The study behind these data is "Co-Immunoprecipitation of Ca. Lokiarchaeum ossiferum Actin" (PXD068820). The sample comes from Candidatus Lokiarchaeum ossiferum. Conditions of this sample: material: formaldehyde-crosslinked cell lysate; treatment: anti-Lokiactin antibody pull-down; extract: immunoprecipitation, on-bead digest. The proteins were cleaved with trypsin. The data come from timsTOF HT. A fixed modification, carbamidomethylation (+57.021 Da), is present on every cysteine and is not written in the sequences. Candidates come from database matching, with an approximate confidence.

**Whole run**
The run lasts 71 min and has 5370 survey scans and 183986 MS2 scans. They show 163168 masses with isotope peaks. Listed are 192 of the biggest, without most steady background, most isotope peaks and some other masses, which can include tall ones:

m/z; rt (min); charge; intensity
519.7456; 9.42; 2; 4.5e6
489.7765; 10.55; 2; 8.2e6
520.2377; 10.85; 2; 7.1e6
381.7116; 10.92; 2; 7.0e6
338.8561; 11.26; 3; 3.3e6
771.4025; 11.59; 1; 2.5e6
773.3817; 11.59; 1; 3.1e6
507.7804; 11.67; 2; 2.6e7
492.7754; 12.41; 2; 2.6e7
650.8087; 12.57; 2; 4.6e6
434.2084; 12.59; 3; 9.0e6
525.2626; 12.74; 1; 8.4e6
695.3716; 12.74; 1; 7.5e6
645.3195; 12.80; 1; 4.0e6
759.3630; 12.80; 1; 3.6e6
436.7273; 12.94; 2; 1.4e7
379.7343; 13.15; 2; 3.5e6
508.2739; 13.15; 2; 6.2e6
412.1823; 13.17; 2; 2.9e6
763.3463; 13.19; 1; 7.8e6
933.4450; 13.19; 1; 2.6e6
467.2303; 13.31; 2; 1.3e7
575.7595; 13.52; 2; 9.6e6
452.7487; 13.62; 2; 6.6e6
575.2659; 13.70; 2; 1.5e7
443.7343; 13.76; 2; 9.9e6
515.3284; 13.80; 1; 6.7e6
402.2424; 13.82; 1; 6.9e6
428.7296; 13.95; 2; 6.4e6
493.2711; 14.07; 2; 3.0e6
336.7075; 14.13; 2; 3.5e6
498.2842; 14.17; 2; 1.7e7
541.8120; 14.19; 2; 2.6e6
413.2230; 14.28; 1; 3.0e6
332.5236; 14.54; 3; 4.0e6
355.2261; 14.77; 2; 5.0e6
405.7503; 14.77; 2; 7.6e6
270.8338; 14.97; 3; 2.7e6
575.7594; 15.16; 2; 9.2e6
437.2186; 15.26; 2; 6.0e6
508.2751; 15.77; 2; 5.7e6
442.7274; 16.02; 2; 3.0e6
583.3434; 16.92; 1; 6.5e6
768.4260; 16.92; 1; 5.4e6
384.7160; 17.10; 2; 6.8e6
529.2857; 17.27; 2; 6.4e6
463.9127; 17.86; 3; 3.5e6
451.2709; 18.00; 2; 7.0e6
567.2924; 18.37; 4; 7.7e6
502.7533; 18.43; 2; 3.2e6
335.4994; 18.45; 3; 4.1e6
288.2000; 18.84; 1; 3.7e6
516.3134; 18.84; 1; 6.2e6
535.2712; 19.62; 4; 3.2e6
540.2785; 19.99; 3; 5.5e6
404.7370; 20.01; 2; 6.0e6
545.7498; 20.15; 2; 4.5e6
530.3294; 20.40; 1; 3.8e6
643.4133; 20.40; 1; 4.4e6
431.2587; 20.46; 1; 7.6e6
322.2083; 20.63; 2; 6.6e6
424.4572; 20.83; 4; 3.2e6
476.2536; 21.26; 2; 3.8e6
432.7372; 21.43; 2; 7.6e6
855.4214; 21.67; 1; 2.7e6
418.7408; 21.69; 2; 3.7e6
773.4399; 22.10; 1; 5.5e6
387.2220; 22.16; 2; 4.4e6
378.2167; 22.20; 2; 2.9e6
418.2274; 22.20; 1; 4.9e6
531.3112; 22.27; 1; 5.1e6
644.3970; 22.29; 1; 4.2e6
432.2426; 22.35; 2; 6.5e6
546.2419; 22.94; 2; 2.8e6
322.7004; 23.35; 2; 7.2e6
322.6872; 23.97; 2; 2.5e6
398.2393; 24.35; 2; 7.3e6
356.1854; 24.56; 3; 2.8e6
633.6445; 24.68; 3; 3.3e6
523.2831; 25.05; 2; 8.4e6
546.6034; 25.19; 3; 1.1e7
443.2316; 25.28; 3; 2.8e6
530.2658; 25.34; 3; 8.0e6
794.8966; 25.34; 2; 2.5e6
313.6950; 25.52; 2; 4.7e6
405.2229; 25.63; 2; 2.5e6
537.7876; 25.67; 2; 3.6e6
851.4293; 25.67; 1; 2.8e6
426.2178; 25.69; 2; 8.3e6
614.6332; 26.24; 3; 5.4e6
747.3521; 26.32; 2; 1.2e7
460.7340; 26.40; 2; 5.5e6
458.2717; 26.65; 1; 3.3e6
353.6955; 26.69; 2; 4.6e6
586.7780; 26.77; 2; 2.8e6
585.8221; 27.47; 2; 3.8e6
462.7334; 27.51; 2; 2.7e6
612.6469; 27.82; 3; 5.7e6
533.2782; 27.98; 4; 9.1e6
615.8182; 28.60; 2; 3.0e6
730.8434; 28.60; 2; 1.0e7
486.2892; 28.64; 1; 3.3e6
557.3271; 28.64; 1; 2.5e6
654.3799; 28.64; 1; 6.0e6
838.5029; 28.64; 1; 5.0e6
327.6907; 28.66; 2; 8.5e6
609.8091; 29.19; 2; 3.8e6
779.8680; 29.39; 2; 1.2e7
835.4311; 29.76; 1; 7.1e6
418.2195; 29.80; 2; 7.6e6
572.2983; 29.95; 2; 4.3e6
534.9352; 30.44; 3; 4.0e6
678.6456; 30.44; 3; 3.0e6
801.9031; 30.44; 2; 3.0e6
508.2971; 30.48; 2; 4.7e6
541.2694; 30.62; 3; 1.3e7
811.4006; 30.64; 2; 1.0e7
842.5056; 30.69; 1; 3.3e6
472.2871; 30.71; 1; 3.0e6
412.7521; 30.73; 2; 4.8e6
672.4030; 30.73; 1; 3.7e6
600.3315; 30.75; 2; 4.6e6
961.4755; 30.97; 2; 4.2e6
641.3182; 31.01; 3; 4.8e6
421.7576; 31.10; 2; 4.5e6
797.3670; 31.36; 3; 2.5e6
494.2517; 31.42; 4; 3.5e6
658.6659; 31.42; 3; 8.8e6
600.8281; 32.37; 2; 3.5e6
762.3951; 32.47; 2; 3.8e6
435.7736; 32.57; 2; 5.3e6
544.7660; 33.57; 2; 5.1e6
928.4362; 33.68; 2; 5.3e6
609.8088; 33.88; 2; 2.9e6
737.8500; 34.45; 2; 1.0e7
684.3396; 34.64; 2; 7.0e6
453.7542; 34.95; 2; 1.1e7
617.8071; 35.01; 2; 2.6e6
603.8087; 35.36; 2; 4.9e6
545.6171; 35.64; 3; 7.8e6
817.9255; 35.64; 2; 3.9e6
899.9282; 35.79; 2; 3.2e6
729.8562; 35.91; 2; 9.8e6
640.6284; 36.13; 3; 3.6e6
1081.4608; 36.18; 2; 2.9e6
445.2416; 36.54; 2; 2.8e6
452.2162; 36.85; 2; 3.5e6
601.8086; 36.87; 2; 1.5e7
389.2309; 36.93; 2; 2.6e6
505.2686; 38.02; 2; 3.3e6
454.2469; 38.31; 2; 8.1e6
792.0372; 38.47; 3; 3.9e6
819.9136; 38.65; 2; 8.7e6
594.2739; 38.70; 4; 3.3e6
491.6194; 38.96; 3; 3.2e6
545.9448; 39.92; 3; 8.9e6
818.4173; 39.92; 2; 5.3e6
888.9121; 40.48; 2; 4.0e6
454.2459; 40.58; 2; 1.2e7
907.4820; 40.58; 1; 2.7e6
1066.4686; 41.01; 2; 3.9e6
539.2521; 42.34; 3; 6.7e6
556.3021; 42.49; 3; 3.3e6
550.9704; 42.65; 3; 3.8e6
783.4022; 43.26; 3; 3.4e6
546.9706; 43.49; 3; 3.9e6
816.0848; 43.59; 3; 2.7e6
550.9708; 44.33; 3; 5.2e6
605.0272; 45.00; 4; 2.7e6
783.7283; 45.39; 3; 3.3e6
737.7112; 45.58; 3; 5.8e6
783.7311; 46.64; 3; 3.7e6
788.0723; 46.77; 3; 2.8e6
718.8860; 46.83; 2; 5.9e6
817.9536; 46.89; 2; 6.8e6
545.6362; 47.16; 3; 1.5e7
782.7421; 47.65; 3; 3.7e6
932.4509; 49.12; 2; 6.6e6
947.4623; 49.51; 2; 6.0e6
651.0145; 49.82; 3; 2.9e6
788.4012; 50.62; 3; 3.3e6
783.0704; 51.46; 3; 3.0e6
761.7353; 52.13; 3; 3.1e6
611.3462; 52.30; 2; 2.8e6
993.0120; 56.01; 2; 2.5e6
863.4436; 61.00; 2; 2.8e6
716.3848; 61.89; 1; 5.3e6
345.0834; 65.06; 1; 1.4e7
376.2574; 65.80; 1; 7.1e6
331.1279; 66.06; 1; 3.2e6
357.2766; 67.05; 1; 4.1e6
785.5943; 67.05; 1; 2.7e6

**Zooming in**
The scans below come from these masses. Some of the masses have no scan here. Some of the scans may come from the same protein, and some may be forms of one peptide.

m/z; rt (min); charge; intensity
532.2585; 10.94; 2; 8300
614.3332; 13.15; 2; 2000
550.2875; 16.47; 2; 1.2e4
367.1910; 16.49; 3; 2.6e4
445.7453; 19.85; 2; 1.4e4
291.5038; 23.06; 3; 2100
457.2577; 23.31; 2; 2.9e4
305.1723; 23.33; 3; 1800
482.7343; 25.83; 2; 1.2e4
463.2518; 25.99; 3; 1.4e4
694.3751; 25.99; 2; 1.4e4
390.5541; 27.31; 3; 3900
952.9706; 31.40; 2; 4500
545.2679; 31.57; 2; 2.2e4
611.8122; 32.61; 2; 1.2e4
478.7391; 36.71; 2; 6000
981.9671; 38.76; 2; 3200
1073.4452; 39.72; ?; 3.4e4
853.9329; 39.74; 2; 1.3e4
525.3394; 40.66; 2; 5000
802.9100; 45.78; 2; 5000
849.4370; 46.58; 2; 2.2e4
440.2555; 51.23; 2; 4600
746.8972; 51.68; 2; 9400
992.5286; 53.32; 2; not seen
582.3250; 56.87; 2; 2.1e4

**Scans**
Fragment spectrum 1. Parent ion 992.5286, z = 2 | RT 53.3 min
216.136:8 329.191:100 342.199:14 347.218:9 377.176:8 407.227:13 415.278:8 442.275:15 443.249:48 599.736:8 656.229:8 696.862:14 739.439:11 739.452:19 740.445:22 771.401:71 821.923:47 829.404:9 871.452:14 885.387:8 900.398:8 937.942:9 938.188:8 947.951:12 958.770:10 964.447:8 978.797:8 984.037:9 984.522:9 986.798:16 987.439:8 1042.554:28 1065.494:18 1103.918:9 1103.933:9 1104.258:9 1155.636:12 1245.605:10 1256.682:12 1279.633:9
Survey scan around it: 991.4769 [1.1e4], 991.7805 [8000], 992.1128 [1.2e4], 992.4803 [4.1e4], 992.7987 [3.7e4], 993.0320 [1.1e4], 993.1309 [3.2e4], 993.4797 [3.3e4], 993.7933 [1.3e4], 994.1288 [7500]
Annotation: y3 +PGR = 329.191 | y4 +I = 442.275 | y7 +PSL = 739.452 | y10 +STD = 1042.554 | y11 +L = 1155.636 | y12 +T = 1256.682 | y15++ +PGM = 771.401 | y16++ +T = 821.923 | y17++ +V = 871.452 | b3 +EIV = 342.199 | b4 +T = 443.249 | b8 = 829.404 | b12 = 1245.605
Putative peptide: EIVTPGMTLSTDPSLIPGR
Reliability: 99%
Competing matches: none close
Source protein: Exosome complex component Rrp4 (rrp4, A0ABY6HS72)

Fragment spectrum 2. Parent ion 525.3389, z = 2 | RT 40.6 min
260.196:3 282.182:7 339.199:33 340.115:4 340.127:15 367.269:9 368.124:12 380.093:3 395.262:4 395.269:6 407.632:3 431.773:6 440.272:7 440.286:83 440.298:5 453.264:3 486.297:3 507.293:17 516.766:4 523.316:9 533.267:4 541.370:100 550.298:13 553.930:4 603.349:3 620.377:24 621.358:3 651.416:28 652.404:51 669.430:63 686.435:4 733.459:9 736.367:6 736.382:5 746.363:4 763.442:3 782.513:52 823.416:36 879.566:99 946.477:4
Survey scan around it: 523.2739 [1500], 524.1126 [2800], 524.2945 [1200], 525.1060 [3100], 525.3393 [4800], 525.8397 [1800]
Annotation: y2 +IK = 260.196 | y5 +PAI = 541.370 | y6 +Q = 669.430 | y7 +L = 782.513 | y8 +P = 879.566 | y8++ = 440.286 | y6-NH3 = 652.404 | y8-NH3++ = 431.773 | int PAI = 282.182 | int PLQ = 339.199 | int PAII = 395.262 | int PLQPA = 507.293 | int PLQPAI = 620.377
Putative peptide: AVPLQPAIIK
Reliability: 99%
Competing matches: none close
Source protein: 4Fe-4S ferredoxin-type domain-containing protein (NEF87_003526, A0ABY6HV20)

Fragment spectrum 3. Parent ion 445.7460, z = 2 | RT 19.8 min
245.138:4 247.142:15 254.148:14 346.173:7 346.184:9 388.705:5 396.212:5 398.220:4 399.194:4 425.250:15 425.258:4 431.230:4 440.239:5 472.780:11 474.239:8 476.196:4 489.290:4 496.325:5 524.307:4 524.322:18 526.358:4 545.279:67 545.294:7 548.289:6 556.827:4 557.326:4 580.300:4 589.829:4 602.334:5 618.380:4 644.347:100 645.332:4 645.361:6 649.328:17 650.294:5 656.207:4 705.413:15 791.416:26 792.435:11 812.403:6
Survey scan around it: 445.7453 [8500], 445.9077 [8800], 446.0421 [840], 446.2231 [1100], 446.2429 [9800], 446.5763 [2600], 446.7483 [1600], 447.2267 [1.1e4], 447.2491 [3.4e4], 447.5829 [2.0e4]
Annotation: y3 +NGR = 346.184 | y4 +Q = 474.239 | y5 +A = 545.279 | y6 +V = 644.347 | y7 +F = 791.416 | y7++ = 396.212 | b2 +VF = 247.142
Putative peptide: VFVAQNGR
Reliability: 99%
Competing matches: none close
Source protein: Exosome complex component Rrp4 (rrp4, A0ABY6HS72)

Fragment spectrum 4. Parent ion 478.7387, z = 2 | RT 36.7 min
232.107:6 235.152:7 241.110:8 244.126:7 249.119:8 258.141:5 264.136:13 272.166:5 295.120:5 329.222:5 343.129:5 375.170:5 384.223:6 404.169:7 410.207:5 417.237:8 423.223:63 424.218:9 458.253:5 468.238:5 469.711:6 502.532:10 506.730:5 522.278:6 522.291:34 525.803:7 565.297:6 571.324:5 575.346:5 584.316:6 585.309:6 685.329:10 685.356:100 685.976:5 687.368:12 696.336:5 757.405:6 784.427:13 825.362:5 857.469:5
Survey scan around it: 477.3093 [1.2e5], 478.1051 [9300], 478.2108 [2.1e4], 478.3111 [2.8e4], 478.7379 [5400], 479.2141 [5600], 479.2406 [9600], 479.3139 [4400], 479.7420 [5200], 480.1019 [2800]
Annotation: y3 +FEK = 423.223 | y4 +V = 522.291 | y5 +Y = 685.356 | y6 +V = 784.427 | y2-H2O = 258.141 | a3 = 244.126 | int YVF = 410.207
Putative peptide: DGVYVFEK
Reliability: 99%
Competing matches: none close
Source protein: 50S ribosomal protein L6 (NEF87_003552, A0ABY6HUS0)

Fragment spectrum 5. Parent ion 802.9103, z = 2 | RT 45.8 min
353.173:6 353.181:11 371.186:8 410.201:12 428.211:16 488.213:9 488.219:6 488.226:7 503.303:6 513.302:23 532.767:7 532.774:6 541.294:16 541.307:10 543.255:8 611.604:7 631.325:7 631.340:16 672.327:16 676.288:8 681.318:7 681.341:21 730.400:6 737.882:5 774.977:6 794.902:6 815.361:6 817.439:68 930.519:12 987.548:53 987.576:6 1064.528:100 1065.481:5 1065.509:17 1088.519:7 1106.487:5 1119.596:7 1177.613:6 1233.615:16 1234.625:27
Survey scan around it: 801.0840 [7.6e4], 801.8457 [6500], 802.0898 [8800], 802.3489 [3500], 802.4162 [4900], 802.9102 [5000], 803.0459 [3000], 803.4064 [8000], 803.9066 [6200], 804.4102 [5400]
Annotation: y9 = 1064.528 | y9++ = 532.767 | y10 +L = 1177.613 | y11 +G = 1234.625 | b3 +EQL = 371.186 | b4 +G = 428.211 | b5 +L = 541.294 | b3-H2O = 353.181 | b4-H2O = 410.201 | a5 = 513.302
Putative peptide: EQLGLPESYNIDVK
Reliability: 60%
Competing matches: none close
Source protein: 4Fe-4S ferredoxin-type domain-containing protein (NEF87_003526, A0ABY6HV20), if the peptide is right
Looks chimeric with: MLQDMGISVEQNLK [z=2] - b4 = 488.213 | y5 = 631.340 | y6 = 730.400 | y7 = 817.439 | y8 = 930.519 | y9 = 987.548 | y11 = 1233.615

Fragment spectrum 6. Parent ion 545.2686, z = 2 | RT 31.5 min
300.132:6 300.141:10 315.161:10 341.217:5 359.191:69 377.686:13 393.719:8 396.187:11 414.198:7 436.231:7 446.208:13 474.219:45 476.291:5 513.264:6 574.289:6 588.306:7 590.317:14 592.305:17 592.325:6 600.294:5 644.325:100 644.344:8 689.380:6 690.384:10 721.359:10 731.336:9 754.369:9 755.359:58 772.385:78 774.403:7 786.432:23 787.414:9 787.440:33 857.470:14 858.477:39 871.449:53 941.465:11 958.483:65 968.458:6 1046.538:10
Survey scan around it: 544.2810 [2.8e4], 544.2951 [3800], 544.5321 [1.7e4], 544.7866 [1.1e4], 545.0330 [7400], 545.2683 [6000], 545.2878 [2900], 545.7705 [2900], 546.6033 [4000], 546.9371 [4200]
Annotation: y3 +PDK = 359.191 | y4 +D = 474.219 | y6 +GL = 644.325 | y7 +Q = 772.385 | y8 +V = 871.449 | y8++ = 436.231 | y9 +S = 958.483 | b4 = 446.208 | b7 +GLD = 731.336 | y7-H2O = 754.369 | y7-NH3 = 755.359 | y7-H2O++ = 377.686 | y9-NH3 = 941.465 | b3-H2O = 300.141 | int QGLD = 414.198
Putative peptide: MSVQGLDPDK
Reliability: 99%
Competing matches: none close
Source protein: Large ribosomal subunit protein uL22 (rpl22, A0ABY6HUU2)

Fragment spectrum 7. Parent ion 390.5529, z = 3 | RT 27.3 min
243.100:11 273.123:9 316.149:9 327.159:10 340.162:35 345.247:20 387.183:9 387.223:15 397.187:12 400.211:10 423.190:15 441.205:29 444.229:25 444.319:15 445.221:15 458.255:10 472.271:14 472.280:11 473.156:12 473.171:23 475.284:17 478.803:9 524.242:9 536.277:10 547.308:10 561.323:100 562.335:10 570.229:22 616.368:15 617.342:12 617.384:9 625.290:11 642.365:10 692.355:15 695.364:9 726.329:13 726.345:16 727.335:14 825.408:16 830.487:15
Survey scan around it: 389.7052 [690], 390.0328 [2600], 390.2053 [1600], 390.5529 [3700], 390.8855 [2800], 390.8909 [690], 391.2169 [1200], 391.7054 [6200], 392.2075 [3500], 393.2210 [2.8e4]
Annotation: y3 +VVK = 345.247 | y4 +V = 444.319 | y6 +GD = 616.368 | y8 +TI = 830.487 | b3 +TTH = 340.162 | b4 +T = 441.205 | b7 +IGD = 726.345 | b8 +V = 825.408 | y9-H2O++ = 475.284 | b5-H2O = 536.277
Putative peptide: TTHTIGDVVVK
Reliability: 98%
Competing matches: none close
Source protein: 50S ribosomal protein L6 (NEF87_003552, A0ABY6HUS0)

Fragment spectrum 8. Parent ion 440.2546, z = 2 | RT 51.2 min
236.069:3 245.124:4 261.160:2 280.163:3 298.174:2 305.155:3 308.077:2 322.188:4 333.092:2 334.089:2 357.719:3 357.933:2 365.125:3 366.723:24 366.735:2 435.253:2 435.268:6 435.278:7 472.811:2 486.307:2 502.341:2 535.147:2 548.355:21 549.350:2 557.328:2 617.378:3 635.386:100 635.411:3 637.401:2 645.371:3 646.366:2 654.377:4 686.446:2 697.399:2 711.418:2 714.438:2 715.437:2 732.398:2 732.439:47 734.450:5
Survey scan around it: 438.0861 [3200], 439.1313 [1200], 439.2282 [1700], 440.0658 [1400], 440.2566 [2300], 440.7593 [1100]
Annotation: y2 +FR = 322.188 | y3 +I = 435.268 | y4 +L = 548.355 | y5 +S = 635.386 | y6 +P = 732.439 | y6++ = 366.723 | b2 +FP = 245.124 | y5-H2O = 617.378 | y6-H2O++ = 357.719 | int IF = 261.160 | int PSL-H2O = 280.163 | int PSL = 298.174
Putative peptide: FPSLIFR
Reliability: 99%
Competing matches: none close
Source protein: Nucleoside kinase (NEF87_002670, A0ABY6HSI6)

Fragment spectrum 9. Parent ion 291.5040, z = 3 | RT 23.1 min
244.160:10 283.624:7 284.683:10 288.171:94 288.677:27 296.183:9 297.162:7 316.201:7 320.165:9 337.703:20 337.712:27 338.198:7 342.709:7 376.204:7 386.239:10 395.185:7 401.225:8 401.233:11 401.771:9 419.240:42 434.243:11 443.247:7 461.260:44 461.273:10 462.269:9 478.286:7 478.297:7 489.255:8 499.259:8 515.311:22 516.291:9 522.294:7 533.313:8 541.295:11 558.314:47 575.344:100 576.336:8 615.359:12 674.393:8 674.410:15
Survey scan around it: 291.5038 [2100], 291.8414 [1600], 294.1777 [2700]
Annotation: y3 +FRR = 478.286 | y4 +P = 575.344 | y4++ = 288.171 | y5 +V = 674.410 | y5++ = 337.712 | y6++ +P = 386.239 | y3-NH3 = 461.260 | y4-NH3 = 558.314 | int PFR = 401.233
Putative peptide: TPVPFRR
Reliability: 90%
Competing matches: none close
Source protein: Large ribosomal subunit protein uL22 (rpl22, A0ABY6HUU2)

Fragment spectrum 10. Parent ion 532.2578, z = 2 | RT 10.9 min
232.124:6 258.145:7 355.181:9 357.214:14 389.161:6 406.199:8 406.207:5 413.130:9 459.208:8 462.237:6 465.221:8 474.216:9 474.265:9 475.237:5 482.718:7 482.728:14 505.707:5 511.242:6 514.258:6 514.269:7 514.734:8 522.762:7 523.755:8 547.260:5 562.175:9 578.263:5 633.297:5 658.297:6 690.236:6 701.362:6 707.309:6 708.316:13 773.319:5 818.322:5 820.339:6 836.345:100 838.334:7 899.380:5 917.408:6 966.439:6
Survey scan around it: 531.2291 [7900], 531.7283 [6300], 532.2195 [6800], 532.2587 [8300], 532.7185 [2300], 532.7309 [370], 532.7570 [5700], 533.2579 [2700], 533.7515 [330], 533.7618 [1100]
Annotation: y3 +MQK = 406.207 | y5 +GD = 578.263 | y6 +E = 707.309 | y7 +E = 836.345 | y8++ +K = 482.728 | b3 +VKE = 357.214 | b6 +EGD = 658.297 | b8 +MQ = 917.408 | b8++ = 459.208 | y2-NH3 = 258.145 | y7-H2O = 818.322 | y8-NH3++ = 474.216 | b8-H2O = 899.380 | parent-NH3++ = 523.755
Putative peptide: VKEEGDMQK
Reliability: 99%
Competing matches: none close
Source protein: Exosome complex component Rrp4 (rrp4, A0ABY6HS72)

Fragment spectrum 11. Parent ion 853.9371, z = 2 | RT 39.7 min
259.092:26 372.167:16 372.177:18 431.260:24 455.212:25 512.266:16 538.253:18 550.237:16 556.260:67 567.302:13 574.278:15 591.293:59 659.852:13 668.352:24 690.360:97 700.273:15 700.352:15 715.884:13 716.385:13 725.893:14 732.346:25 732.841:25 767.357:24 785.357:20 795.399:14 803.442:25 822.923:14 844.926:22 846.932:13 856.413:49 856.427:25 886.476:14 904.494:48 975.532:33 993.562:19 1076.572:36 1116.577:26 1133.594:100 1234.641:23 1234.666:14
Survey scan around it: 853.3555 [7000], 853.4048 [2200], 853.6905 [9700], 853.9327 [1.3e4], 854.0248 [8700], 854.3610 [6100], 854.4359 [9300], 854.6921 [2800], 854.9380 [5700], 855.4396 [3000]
Annotation: y4 = 431.260 | y5 +C = 591.293 | y6 +V = 690.360 | y7 +I = 803.442 | y8 +T = 904.494 | y9 +A = 975.532 | y10 +T = 1076.572 | y11 +G = 1133.594 | y11++ = 567.302 | y12 +T = 1234.641 | y13++ +T = 668.352 | b2 +EE = 259.092 | b3 +L = 372.177 | b5 +TT = 574.278 | b7 +GT = 732.346 | b11 = 1116.577 | y8-H2O = 886.476 | y14-H2O++ = 715.884 | y14-NH3++ = 716.385 | b4-H2O = 455.212 | b5-H2O = 556.260 | b8-H2O = 785.357 | parent-H2O++ = 844.926
Putative peptide: EELTTGTATIVCVANK
Reliability: 99%
Competing matches: none close

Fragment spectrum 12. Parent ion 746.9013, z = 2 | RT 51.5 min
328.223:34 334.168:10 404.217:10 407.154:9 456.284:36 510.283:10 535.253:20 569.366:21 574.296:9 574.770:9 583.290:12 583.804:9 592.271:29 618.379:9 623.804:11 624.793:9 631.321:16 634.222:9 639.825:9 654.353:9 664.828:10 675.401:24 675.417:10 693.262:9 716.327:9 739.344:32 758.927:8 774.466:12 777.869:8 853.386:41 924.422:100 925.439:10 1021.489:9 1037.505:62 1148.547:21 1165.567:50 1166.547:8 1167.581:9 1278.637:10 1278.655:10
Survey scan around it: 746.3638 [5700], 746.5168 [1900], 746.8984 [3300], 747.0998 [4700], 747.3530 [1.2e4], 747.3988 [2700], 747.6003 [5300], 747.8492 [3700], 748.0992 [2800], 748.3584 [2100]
Annotation: y3 +QEK = 404.217 | y4 +M = 535.253 | y5 +G = 592.271 | y6 +F = 739.344 | y7 +N = 853.386 | y8 +A = 924.422 | y9 +L = 1037.505 | y10 +Q = 1165.567 | y10++ = 583.290 | y11 +I = 1278.655 | y11++ = 639.825 | b3 +TII = 328.223 | b4 +Q = 456.284 | b5 +L = 569.366 | y10-NH3 = 1148.547 | y10-NH3++ = 574.770 | y11-NH3++ = 631.321
Putative peptide: TIIQLANFGMQEK
Reliability: 99%
Competing matches: none close
Source protein: 4Fe-4S ferredoxin-type domain-containing protein (NEF87_003526, A0ABY6HV20)

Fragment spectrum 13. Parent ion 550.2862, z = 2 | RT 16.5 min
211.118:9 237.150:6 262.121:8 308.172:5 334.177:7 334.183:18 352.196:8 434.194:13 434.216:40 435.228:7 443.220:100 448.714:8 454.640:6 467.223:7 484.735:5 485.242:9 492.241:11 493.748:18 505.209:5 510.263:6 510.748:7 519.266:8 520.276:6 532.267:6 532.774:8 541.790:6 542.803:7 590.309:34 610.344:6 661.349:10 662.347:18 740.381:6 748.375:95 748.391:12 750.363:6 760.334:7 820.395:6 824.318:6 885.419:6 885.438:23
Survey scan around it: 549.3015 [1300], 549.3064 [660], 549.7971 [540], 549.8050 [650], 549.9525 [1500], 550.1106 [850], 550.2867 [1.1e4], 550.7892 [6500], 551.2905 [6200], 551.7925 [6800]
Annotation: y5 = 590.309 | y6 +A = 661.349 | y7 +S = 748.375 | y8 +H = 885.438 | y8++ = 443.220 | y9++ +T = 493.748 | b3 +ITH = 352.196 | b5 +SA = 510.263 | b7 +VM = 740.381 | y8-H2O++ = 434.216 | y9-H2O++ = 484.735 | b3-H2O = 334.183
Putative peptide: ITHSAVMQGR
Reliability: 99%
Competing matches: none close
Source protein: Large ribosomal subunit protein uL22 (rpl22, A0ABY6HUU2)

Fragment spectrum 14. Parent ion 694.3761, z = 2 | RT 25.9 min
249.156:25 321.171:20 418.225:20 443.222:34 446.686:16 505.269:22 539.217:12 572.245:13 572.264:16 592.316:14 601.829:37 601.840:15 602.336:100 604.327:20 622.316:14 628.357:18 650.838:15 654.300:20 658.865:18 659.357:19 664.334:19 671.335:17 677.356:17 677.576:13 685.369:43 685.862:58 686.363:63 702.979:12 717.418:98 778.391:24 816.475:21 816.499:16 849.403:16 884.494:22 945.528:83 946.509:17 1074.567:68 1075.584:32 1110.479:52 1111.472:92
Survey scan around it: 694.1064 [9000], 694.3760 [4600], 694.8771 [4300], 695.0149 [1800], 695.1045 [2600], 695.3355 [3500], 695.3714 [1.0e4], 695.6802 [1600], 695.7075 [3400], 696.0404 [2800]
Annotation: y4 = 418.225 | y5 +S = 505.269 | y6 +V = 604.327 | y7 +I = 717.418 | y8 +V = 816.475 | y9 +E = 945.528 | y10 +E = 1074.567 | y11++ +K = 601.840 | y12++ +N = 658.865 | b4 = 443.222 | b5 +E = 572.264 | b6 +V = 671.335 | b6-NH3 = 654.300 | parent-H2O++ = 685.369 | parent-NH3++ = 685.862 | parent-NH3++ 13C = 686.363
Putative peptide: ANKEEVIVSGVDK
Reliability: 99%
Competing matches: none close
Source protein: 50S ribosomal protein L6 (NEF87_003552, A0ABY6HUS0)

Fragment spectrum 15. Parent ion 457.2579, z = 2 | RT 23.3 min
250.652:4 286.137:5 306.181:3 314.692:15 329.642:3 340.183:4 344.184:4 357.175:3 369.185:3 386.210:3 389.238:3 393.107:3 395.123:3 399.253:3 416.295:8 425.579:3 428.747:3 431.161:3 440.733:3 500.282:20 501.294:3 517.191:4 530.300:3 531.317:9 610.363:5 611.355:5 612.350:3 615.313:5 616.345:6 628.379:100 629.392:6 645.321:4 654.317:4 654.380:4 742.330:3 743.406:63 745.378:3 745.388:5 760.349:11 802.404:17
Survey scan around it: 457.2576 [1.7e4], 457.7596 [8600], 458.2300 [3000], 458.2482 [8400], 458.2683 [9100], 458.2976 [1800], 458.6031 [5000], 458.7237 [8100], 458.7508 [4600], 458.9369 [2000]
Annotation: y3 +RLK = 416.295 | y4 +D = 531.317 | y5 +P = 628.379 | y5++ = 314.692 | y6 +D = 743.406 | y7++ +L = 428.747 | b3 +GLD = 286.137 | b6 +PDR = 654.317 | y5-H2O = 610.363 | y5-NH3 = 611.355 | y5-NH3++ = 306.181 | int PDR = 369.185
Putative peptide: GLDPDRLK
Reliability: 99%
Competing matches: none close
Source protein: Large ribosomal subunit protein uL22 (rpl22, A0ABY6HUU2)

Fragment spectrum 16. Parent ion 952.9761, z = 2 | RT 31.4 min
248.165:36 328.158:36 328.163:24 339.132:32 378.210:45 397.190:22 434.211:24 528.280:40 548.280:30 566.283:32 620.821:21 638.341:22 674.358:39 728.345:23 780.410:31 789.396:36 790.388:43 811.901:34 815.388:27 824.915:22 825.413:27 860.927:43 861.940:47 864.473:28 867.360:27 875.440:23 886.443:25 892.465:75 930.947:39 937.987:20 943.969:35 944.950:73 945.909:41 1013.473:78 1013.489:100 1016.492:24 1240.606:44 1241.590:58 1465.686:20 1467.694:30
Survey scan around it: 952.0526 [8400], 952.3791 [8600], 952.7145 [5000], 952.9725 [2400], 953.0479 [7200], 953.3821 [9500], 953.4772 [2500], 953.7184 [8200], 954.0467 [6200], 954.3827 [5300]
Annotation: y2 +TK = 248.165 | y6 = 728.345 | y7 +S = 815.388 | y9 +PT = 1013.473 | y11 +NI = 1240.606 | y14++ +LSH = 789.396 | y15++ +A = 824.915 | b4 = 328.163 | b6 +LS = 528.280 | b9 +HNI = 892.465 | b9-NH3 = 875.440 | a9 = 864.473 | parent-H2O++ = 943.969 | y15++ 13C = 825.413
Putative peptide: NAAALSHNIPTSYTSETK
Reliability: 90%
Competing matches: none close
Source protein: 4Fe-4S ferredoxin-type domain-containing protein (NEF87_003526, A0ABY6HV20)

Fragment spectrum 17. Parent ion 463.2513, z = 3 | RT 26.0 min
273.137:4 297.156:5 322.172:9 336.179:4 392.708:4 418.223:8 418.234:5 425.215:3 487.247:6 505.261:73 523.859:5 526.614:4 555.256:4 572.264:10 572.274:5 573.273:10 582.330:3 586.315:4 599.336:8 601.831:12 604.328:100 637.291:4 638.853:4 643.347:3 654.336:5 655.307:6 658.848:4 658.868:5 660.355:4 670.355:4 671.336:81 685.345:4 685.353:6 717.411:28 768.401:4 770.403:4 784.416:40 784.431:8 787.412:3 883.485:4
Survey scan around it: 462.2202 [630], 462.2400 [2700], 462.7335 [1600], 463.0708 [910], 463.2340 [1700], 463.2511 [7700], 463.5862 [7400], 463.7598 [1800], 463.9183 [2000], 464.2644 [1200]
The same neutral mass as scan 14, at another charge and at about the same time. Recurring here: scan 14's b5, b6, y4, y5, y6, y7 and y11++.
Annotation: y4 = 418.234 | y5 +S = 505.261 | y6 +V = 604.328 | y7 +I = 717.411 | y11++ = 601.831 | y12++ +N = 658.848 | b5 = 572.264 | b6 +V = 671.336 | b7 +I = 784.416 | b7++ = 392.708 | b8 +V = 883.485 | y5-H2O = 487.247 | y6-H2O = 586.315 | b3-NH3 = 297.156 | b4-H2O = 425.215
Putative peptide: ANKEEVIVSGVDK
Reliability: 99%
Competing matches: none close
Source protein: 50S ribosomal protein L6 (NEF87_003552, A0ABY6HUS0)

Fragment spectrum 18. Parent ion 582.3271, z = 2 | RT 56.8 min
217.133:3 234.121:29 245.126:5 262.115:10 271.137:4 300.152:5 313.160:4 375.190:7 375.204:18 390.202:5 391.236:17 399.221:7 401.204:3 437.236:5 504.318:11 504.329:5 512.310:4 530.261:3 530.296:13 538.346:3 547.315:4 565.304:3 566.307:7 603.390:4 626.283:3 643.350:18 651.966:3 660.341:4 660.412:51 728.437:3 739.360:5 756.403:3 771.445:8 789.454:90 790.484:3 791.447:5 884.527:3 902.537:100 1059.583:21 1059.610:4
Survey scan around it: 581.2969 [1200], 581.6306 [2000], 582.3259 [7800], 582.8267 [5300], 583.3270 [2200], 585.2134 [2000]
Annotation: y3 +MIK = 391.236 | y4 +I = 504.318 | y5 +V = 603.390 | y6 +G = 660.412 | y7 +E = 789.454 | y8 +L = 902.537 | b2 +NF = 262.115 | b3 +L = 375.204 | b6 +EGV = 660.341 | y7-H2O = 771.445 | y8-H2O = 884.527 | b7-NH3 = 756.403 | a2 = 234.121 | int FLE = 390.202 | int LEGV = 399.221
Putative peptide: NFLEGVIMIK
Reliability: 99%
Competing matches: none close
Source protein: Large ribosomal subunit protein uL22 (rpl22, A0ABY6HUU2)

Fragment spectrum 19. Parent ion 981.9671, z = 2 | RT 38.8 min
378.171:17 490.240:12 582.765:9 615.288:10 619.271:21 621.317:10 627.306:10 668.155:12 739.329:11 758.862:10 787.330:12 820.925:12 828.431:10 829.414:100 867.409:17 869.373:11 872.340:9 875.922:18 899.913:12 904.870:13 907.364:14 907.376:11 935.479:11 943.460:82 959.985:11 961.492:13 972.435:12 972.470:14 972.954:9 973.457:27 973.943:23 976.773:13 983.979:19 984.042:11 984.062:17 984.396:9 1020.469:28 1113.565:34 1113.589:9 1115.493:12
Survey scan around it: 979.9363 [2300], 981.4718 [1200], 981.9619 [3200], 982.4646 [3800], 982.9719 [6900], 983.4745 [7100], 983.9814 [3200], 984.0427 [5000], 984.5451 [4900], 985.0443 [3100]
Annotation: y4 = 490.240 | y5 +E = 619.271 | y7 +PL = 829.414 | y8 +N = 943.460 | y10 +GI = 1113.565 | y11++ +Q = 621.317 | b3 +DVY = 378.171 | b8 = 907.376 | b9 +I = 1020.469 | parent-H2O++ = 972.954 | parent-NH3++ = 973.457
Putative peptide: DVYTQDQGINPLENSNR
Reliability: 99%
Competing matches: none close
Source protein: SAM-dependent chlorinase/fluorinase (NEF87_001844, A0ABY6HSL4)

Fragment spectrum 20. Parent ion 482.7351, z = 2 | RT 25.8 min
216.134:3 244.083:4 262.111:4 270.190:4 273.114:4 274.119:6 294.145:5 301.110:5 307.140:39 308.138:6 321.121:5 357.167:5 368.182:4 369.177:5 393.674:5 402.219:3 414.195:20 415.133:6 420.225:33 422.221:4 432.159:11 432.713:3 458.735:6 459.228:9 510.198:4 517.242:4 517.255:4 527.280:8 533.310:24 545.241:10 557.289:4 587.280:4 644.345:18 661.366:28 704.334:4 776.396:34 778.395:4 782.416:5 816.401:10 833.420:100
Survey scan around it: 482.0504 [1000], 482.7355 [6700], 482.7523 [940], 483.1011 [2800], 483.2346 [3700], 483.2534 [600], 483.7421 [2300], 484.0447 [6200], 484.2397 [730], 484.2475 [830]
Annotation: y2 +CK = 307.140 | y3 +I = 420.225 | y4 +I = 533.310 | y5 +Q = 661.366 | y6 +D = 776.396 | y7 +G = 833.420 | b4 = 432.159 | b5 +I = 545.241 | y3-H2O = 402.219 | y5-NH3 = 644.345 | y7-NH3 = 816.401 | b4-NH3 = 415.133 | a5 = 517.242 | int GDQI = 414.195
Putative peptide: MGDQIICK
Reliability: 99%
Competing matches: none close
Source protein: Exosome complex component Rrp4 (rrp4, A0ABY6HS72)

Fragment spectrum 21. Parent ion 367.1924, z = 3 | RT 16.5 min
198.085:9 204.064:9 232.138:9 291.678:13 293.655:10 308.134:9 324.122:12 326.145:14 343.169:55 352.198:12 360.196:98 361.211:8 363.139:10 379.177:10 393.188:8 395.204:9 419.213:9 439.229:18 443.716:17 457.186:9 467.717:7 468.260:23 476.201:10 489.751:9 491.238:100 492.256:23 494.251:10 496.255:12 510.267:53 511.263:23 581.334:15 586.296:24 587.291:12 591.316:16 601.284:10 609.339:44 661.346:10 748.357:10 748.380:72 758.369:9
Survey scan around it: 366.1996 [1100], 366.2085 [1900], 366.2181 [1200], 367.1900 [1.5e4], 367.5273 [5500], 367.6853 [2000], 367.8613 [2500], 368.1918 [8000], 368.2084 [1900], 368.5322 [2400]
The same neutral mass as scan 13, at another charge and at about the same time. The peaks in common include that scan's b3, b5, y6 and y7.
Annotation: y2 +GR = 232.138 | y3 +Q = 360.196 | y4 +M = 491.238 | y6 +AV = 661.346 | y7 +S = 748.380 | b3 +ITH = 352.198 | b4 +S = 439.229 | b5 +A = 510.267 | b6 +V = 609.339 | y3-NH3 = 343.169 | b5-H2O = 492.256 | b6-H2O = 591.316 | int THS-H2O = 308.134 | int THS = 326.145 | int HSAV = 395.204
Putative peptide: ITHSAVMQGR
Reliability: 99%
Competing matches: none close
Source protein: Large ribosomal subunit protein uL22 (rpl22, A0ABY6HUU2)

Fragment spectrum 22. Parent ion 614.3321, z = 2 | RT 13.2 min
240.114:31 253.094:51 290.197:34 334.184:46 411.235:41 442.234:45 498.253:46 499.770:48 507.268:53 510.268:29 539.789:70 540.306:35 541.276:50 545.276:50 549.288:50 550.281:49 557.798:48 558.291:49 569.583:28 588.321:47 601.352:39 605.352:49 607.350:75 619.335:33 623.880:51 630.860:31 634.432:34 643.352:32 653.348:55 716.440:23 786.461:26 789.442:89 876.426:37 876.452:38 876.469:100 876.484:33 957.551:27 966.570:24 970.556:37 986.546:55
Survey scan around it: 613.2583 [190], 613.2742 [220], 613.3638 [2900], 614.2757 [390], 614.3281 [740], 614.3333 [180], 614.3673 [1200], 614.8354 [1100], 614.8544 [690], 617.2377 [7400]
Compared with scan 13, the neutral mass is about 128.09 Da heavier. Shared peaks include scan 13's b5. Moved by the same mass, divided by the ion's charge: scan 13's y6 to 789.442 (y7 here), y7 to 876.469 (y8 here), y8++ to 507.268 (y9++ here), y9++ to 557.798 (y10++ here).
Annotation: y5 = 619.335 | y7 +AV = 789.442 | y8 +S = 876.469 | y9++ +H = 507.268 | y10++ +T = 557.798 | b5 = 510.268 | b10++ = 541.276 | y10-NH3++ = 549.288 | b3-H2O = 334.184
Putative peptide: ITHSAVMQGRK
Reliability: 99%
Competing matches: none close
Source protein: Large ribosomal subunit protein uL22 (rpl22, A0ABY6HUU2)

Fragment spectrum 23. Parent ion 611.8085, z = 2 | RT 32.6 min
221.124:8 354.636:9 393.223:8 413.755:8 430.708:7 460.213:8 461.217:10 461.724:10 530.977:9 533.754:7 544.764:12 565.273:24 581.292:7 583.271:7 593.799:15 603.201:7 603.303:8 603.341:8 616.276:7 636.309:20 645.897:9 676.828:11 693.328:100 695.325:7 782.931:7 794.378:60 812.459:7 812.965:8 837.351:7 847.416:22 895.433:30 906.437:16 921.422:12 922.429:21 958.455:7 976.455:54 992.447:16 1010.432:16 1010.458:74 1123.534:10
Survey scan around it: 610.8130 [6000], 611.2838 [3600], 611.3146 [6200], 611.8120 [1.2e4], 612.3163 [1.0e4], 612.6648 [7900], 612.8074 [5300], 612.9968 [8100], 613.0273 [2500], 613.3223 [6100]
Annotation: y3 +AFR = 393.223 | y5 +GD = 565.273 | y6 +A = 636.309 | y7 +G = 693.328 | y8 +T = 794.378 | y9 +T = 895.433 | y10 +D = 1010.458 | y11 +L = 1123.534 | y10-H2O = 992.447
Putative peptide: VLDTTGAGDAFR
Reliability: 99%
Competing matches: none close
Source protein: Nucleoside kinase (NEF87_002670, A0ABY6HSI6)

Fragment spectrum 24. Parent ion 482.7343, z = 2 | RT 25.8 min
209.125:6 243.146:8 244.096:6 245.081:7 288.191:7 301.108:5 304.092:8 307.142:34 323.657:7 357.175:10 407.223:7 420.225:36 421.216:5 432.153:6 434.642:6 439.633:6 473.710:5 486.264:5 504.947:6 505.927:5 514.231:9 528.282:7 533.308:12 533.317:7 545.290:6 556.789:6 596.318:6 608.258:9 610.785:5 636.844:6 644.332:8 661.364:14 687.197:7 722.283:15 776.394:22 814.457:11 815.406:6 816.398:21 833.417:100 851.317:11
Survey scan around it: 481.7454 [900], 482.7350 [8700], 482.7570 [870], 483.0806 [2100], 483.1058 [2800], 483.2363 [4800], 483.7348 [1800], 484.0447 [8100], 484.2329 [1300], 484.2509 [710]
The same precursor as scan 20 and at about the same time. Recurring here: that scan's b4, y2, y3, y4, y5, y6 and y7.
Annotation: y2 +CK = 307.142 | y3 +I = 420.225 | y4 +I = 533.308 | y5 +Q = 661.364 | y6 +D = 776.394 | y7 +G = 833.417 | b3 +MGD = 304.092 | b4 +Q = 432.153 | y7-H2O = 815.406 | int DQI = 357.175
Putative peptide: MGDQIICK
Reliability: 99%
Competing matches: none close
Source protein: Exosome complex component Rrp4 (rrp4, A0ABY6HS72)

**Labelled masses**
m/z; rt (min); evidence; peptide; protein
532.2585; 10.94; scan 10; VKEEGDMQK; rrp4
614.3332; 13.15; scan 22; ITHSAVMQGRK; rpl22
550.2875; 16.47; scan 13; ITHSAVMQGR; rpl22
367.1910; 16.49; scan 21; ITHSAVMQGR; rpl22
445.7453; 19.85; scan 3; VFVAQNGR; rrp4
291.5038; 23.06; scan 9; TPVPFRR; rpl22
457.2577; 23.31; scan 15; GLDPDRLK; rpl22
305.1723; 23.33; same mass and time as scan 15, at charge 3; GLDPDRLK; rpl22
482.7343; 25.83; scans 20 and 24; MGDQIICK; rrp4
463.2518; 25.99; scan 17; ANKEEVIVSGVDK; 50S ribosomal protein L6 (A0ABY6HUS0)
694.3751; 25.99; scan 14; ANKEEVIVSGVDK; 50S ribosomal protein L6 (A0ABY6HUS0)
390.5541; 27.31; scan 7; TTHTIGDVVVK; 50S ribosomal protein L6 (A0ABY6HUS0)
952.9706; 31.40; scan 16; NAAALSHNIPTSYTSETK; 4Fe-4S ferredoxin-type domain-containing protein (A0ABY6HV20)
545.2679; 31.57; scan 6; MSVQGLDPDK; rpl22
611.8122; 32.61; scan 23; VLDTTGAGDAFR; Nucleoside kinase (A0ABY6HSI6)
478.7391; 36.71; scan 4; DGVYVFEK; 50S ribosomal protein L6 (A0ABY6HUS0)
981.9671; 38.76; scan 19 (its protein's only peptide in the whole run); DVYTQDQGINPLENSNR; SAM-dependent chlorinase/fluorinase (A0ABY6HSL4) (rests on one peptide)
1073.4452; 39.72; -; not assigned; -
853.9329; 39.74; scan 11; EELTTGTATIVCVANK; -
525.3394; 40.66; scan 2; AVPLQPAIIK; 4Fe-4S ferredoxin-type domain-containing protein (A0ABY6HV20)
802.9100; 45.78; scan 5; EQLGLPESYNIDVK (uncertain); 4Fe-4S ferredoxin-type domain-containing protein (A0ABY6HV20), if the peptide is right
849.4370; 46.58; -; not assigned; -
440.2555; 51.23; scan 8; FPSLIFR; Nucleoside kinase (A0ABY6HSI6)
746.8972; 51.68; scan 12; TIIQLANFGMQEK; 4Fe-4S ferredoxin-type domain-containing protein (A0ABY6HV20)
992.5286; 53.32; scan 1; EIVTPGMTLSTDPSLIPGR; rrp4
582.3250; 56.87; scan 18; NFLEGVIMIK; rpl22

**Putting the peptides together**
- Scans 1, 3, 10, 20 and 24: 4 peptides of Exosome complex component Rrp4 (rrp4, A0ABY6HS72). These scans cover residues 14-32, 123-131, 134-141 and 198-205 of its 253 residues.
- Scans 2, 12 and 16: 3 peptides of 4Fe-4S ferredoxin-type domain-containing protein (NEF87_003526, A0ABY6HV20). These scans cover residues 56-68, 105-122 and 130-139 of its 185 residues. Scan 5 may belong here too.
- Scans 4, 7, 14 and 17: 3 peptides of 50S ribosomal protein L6 (NEF87_003552, A0ABY6HUS0). These scans cover residues 126-149 and 175-182 of its 193 residues.
- Scans 6, 9, 13, 15, 18, 21 and 22: 6 peptides of Large ribosomal subunit protein uL22 (rpl22, A0ABY6HUU2). These scans cover residues 6-15, 48-64 and 108-126 of its 155 residues.
- Scans 8 and 23: 2 peptides of Nucleoside kinase (NEF87_002670, A0ABY6HSI6). These scans cover residues 90-96 and 254-265 of its 322 residues.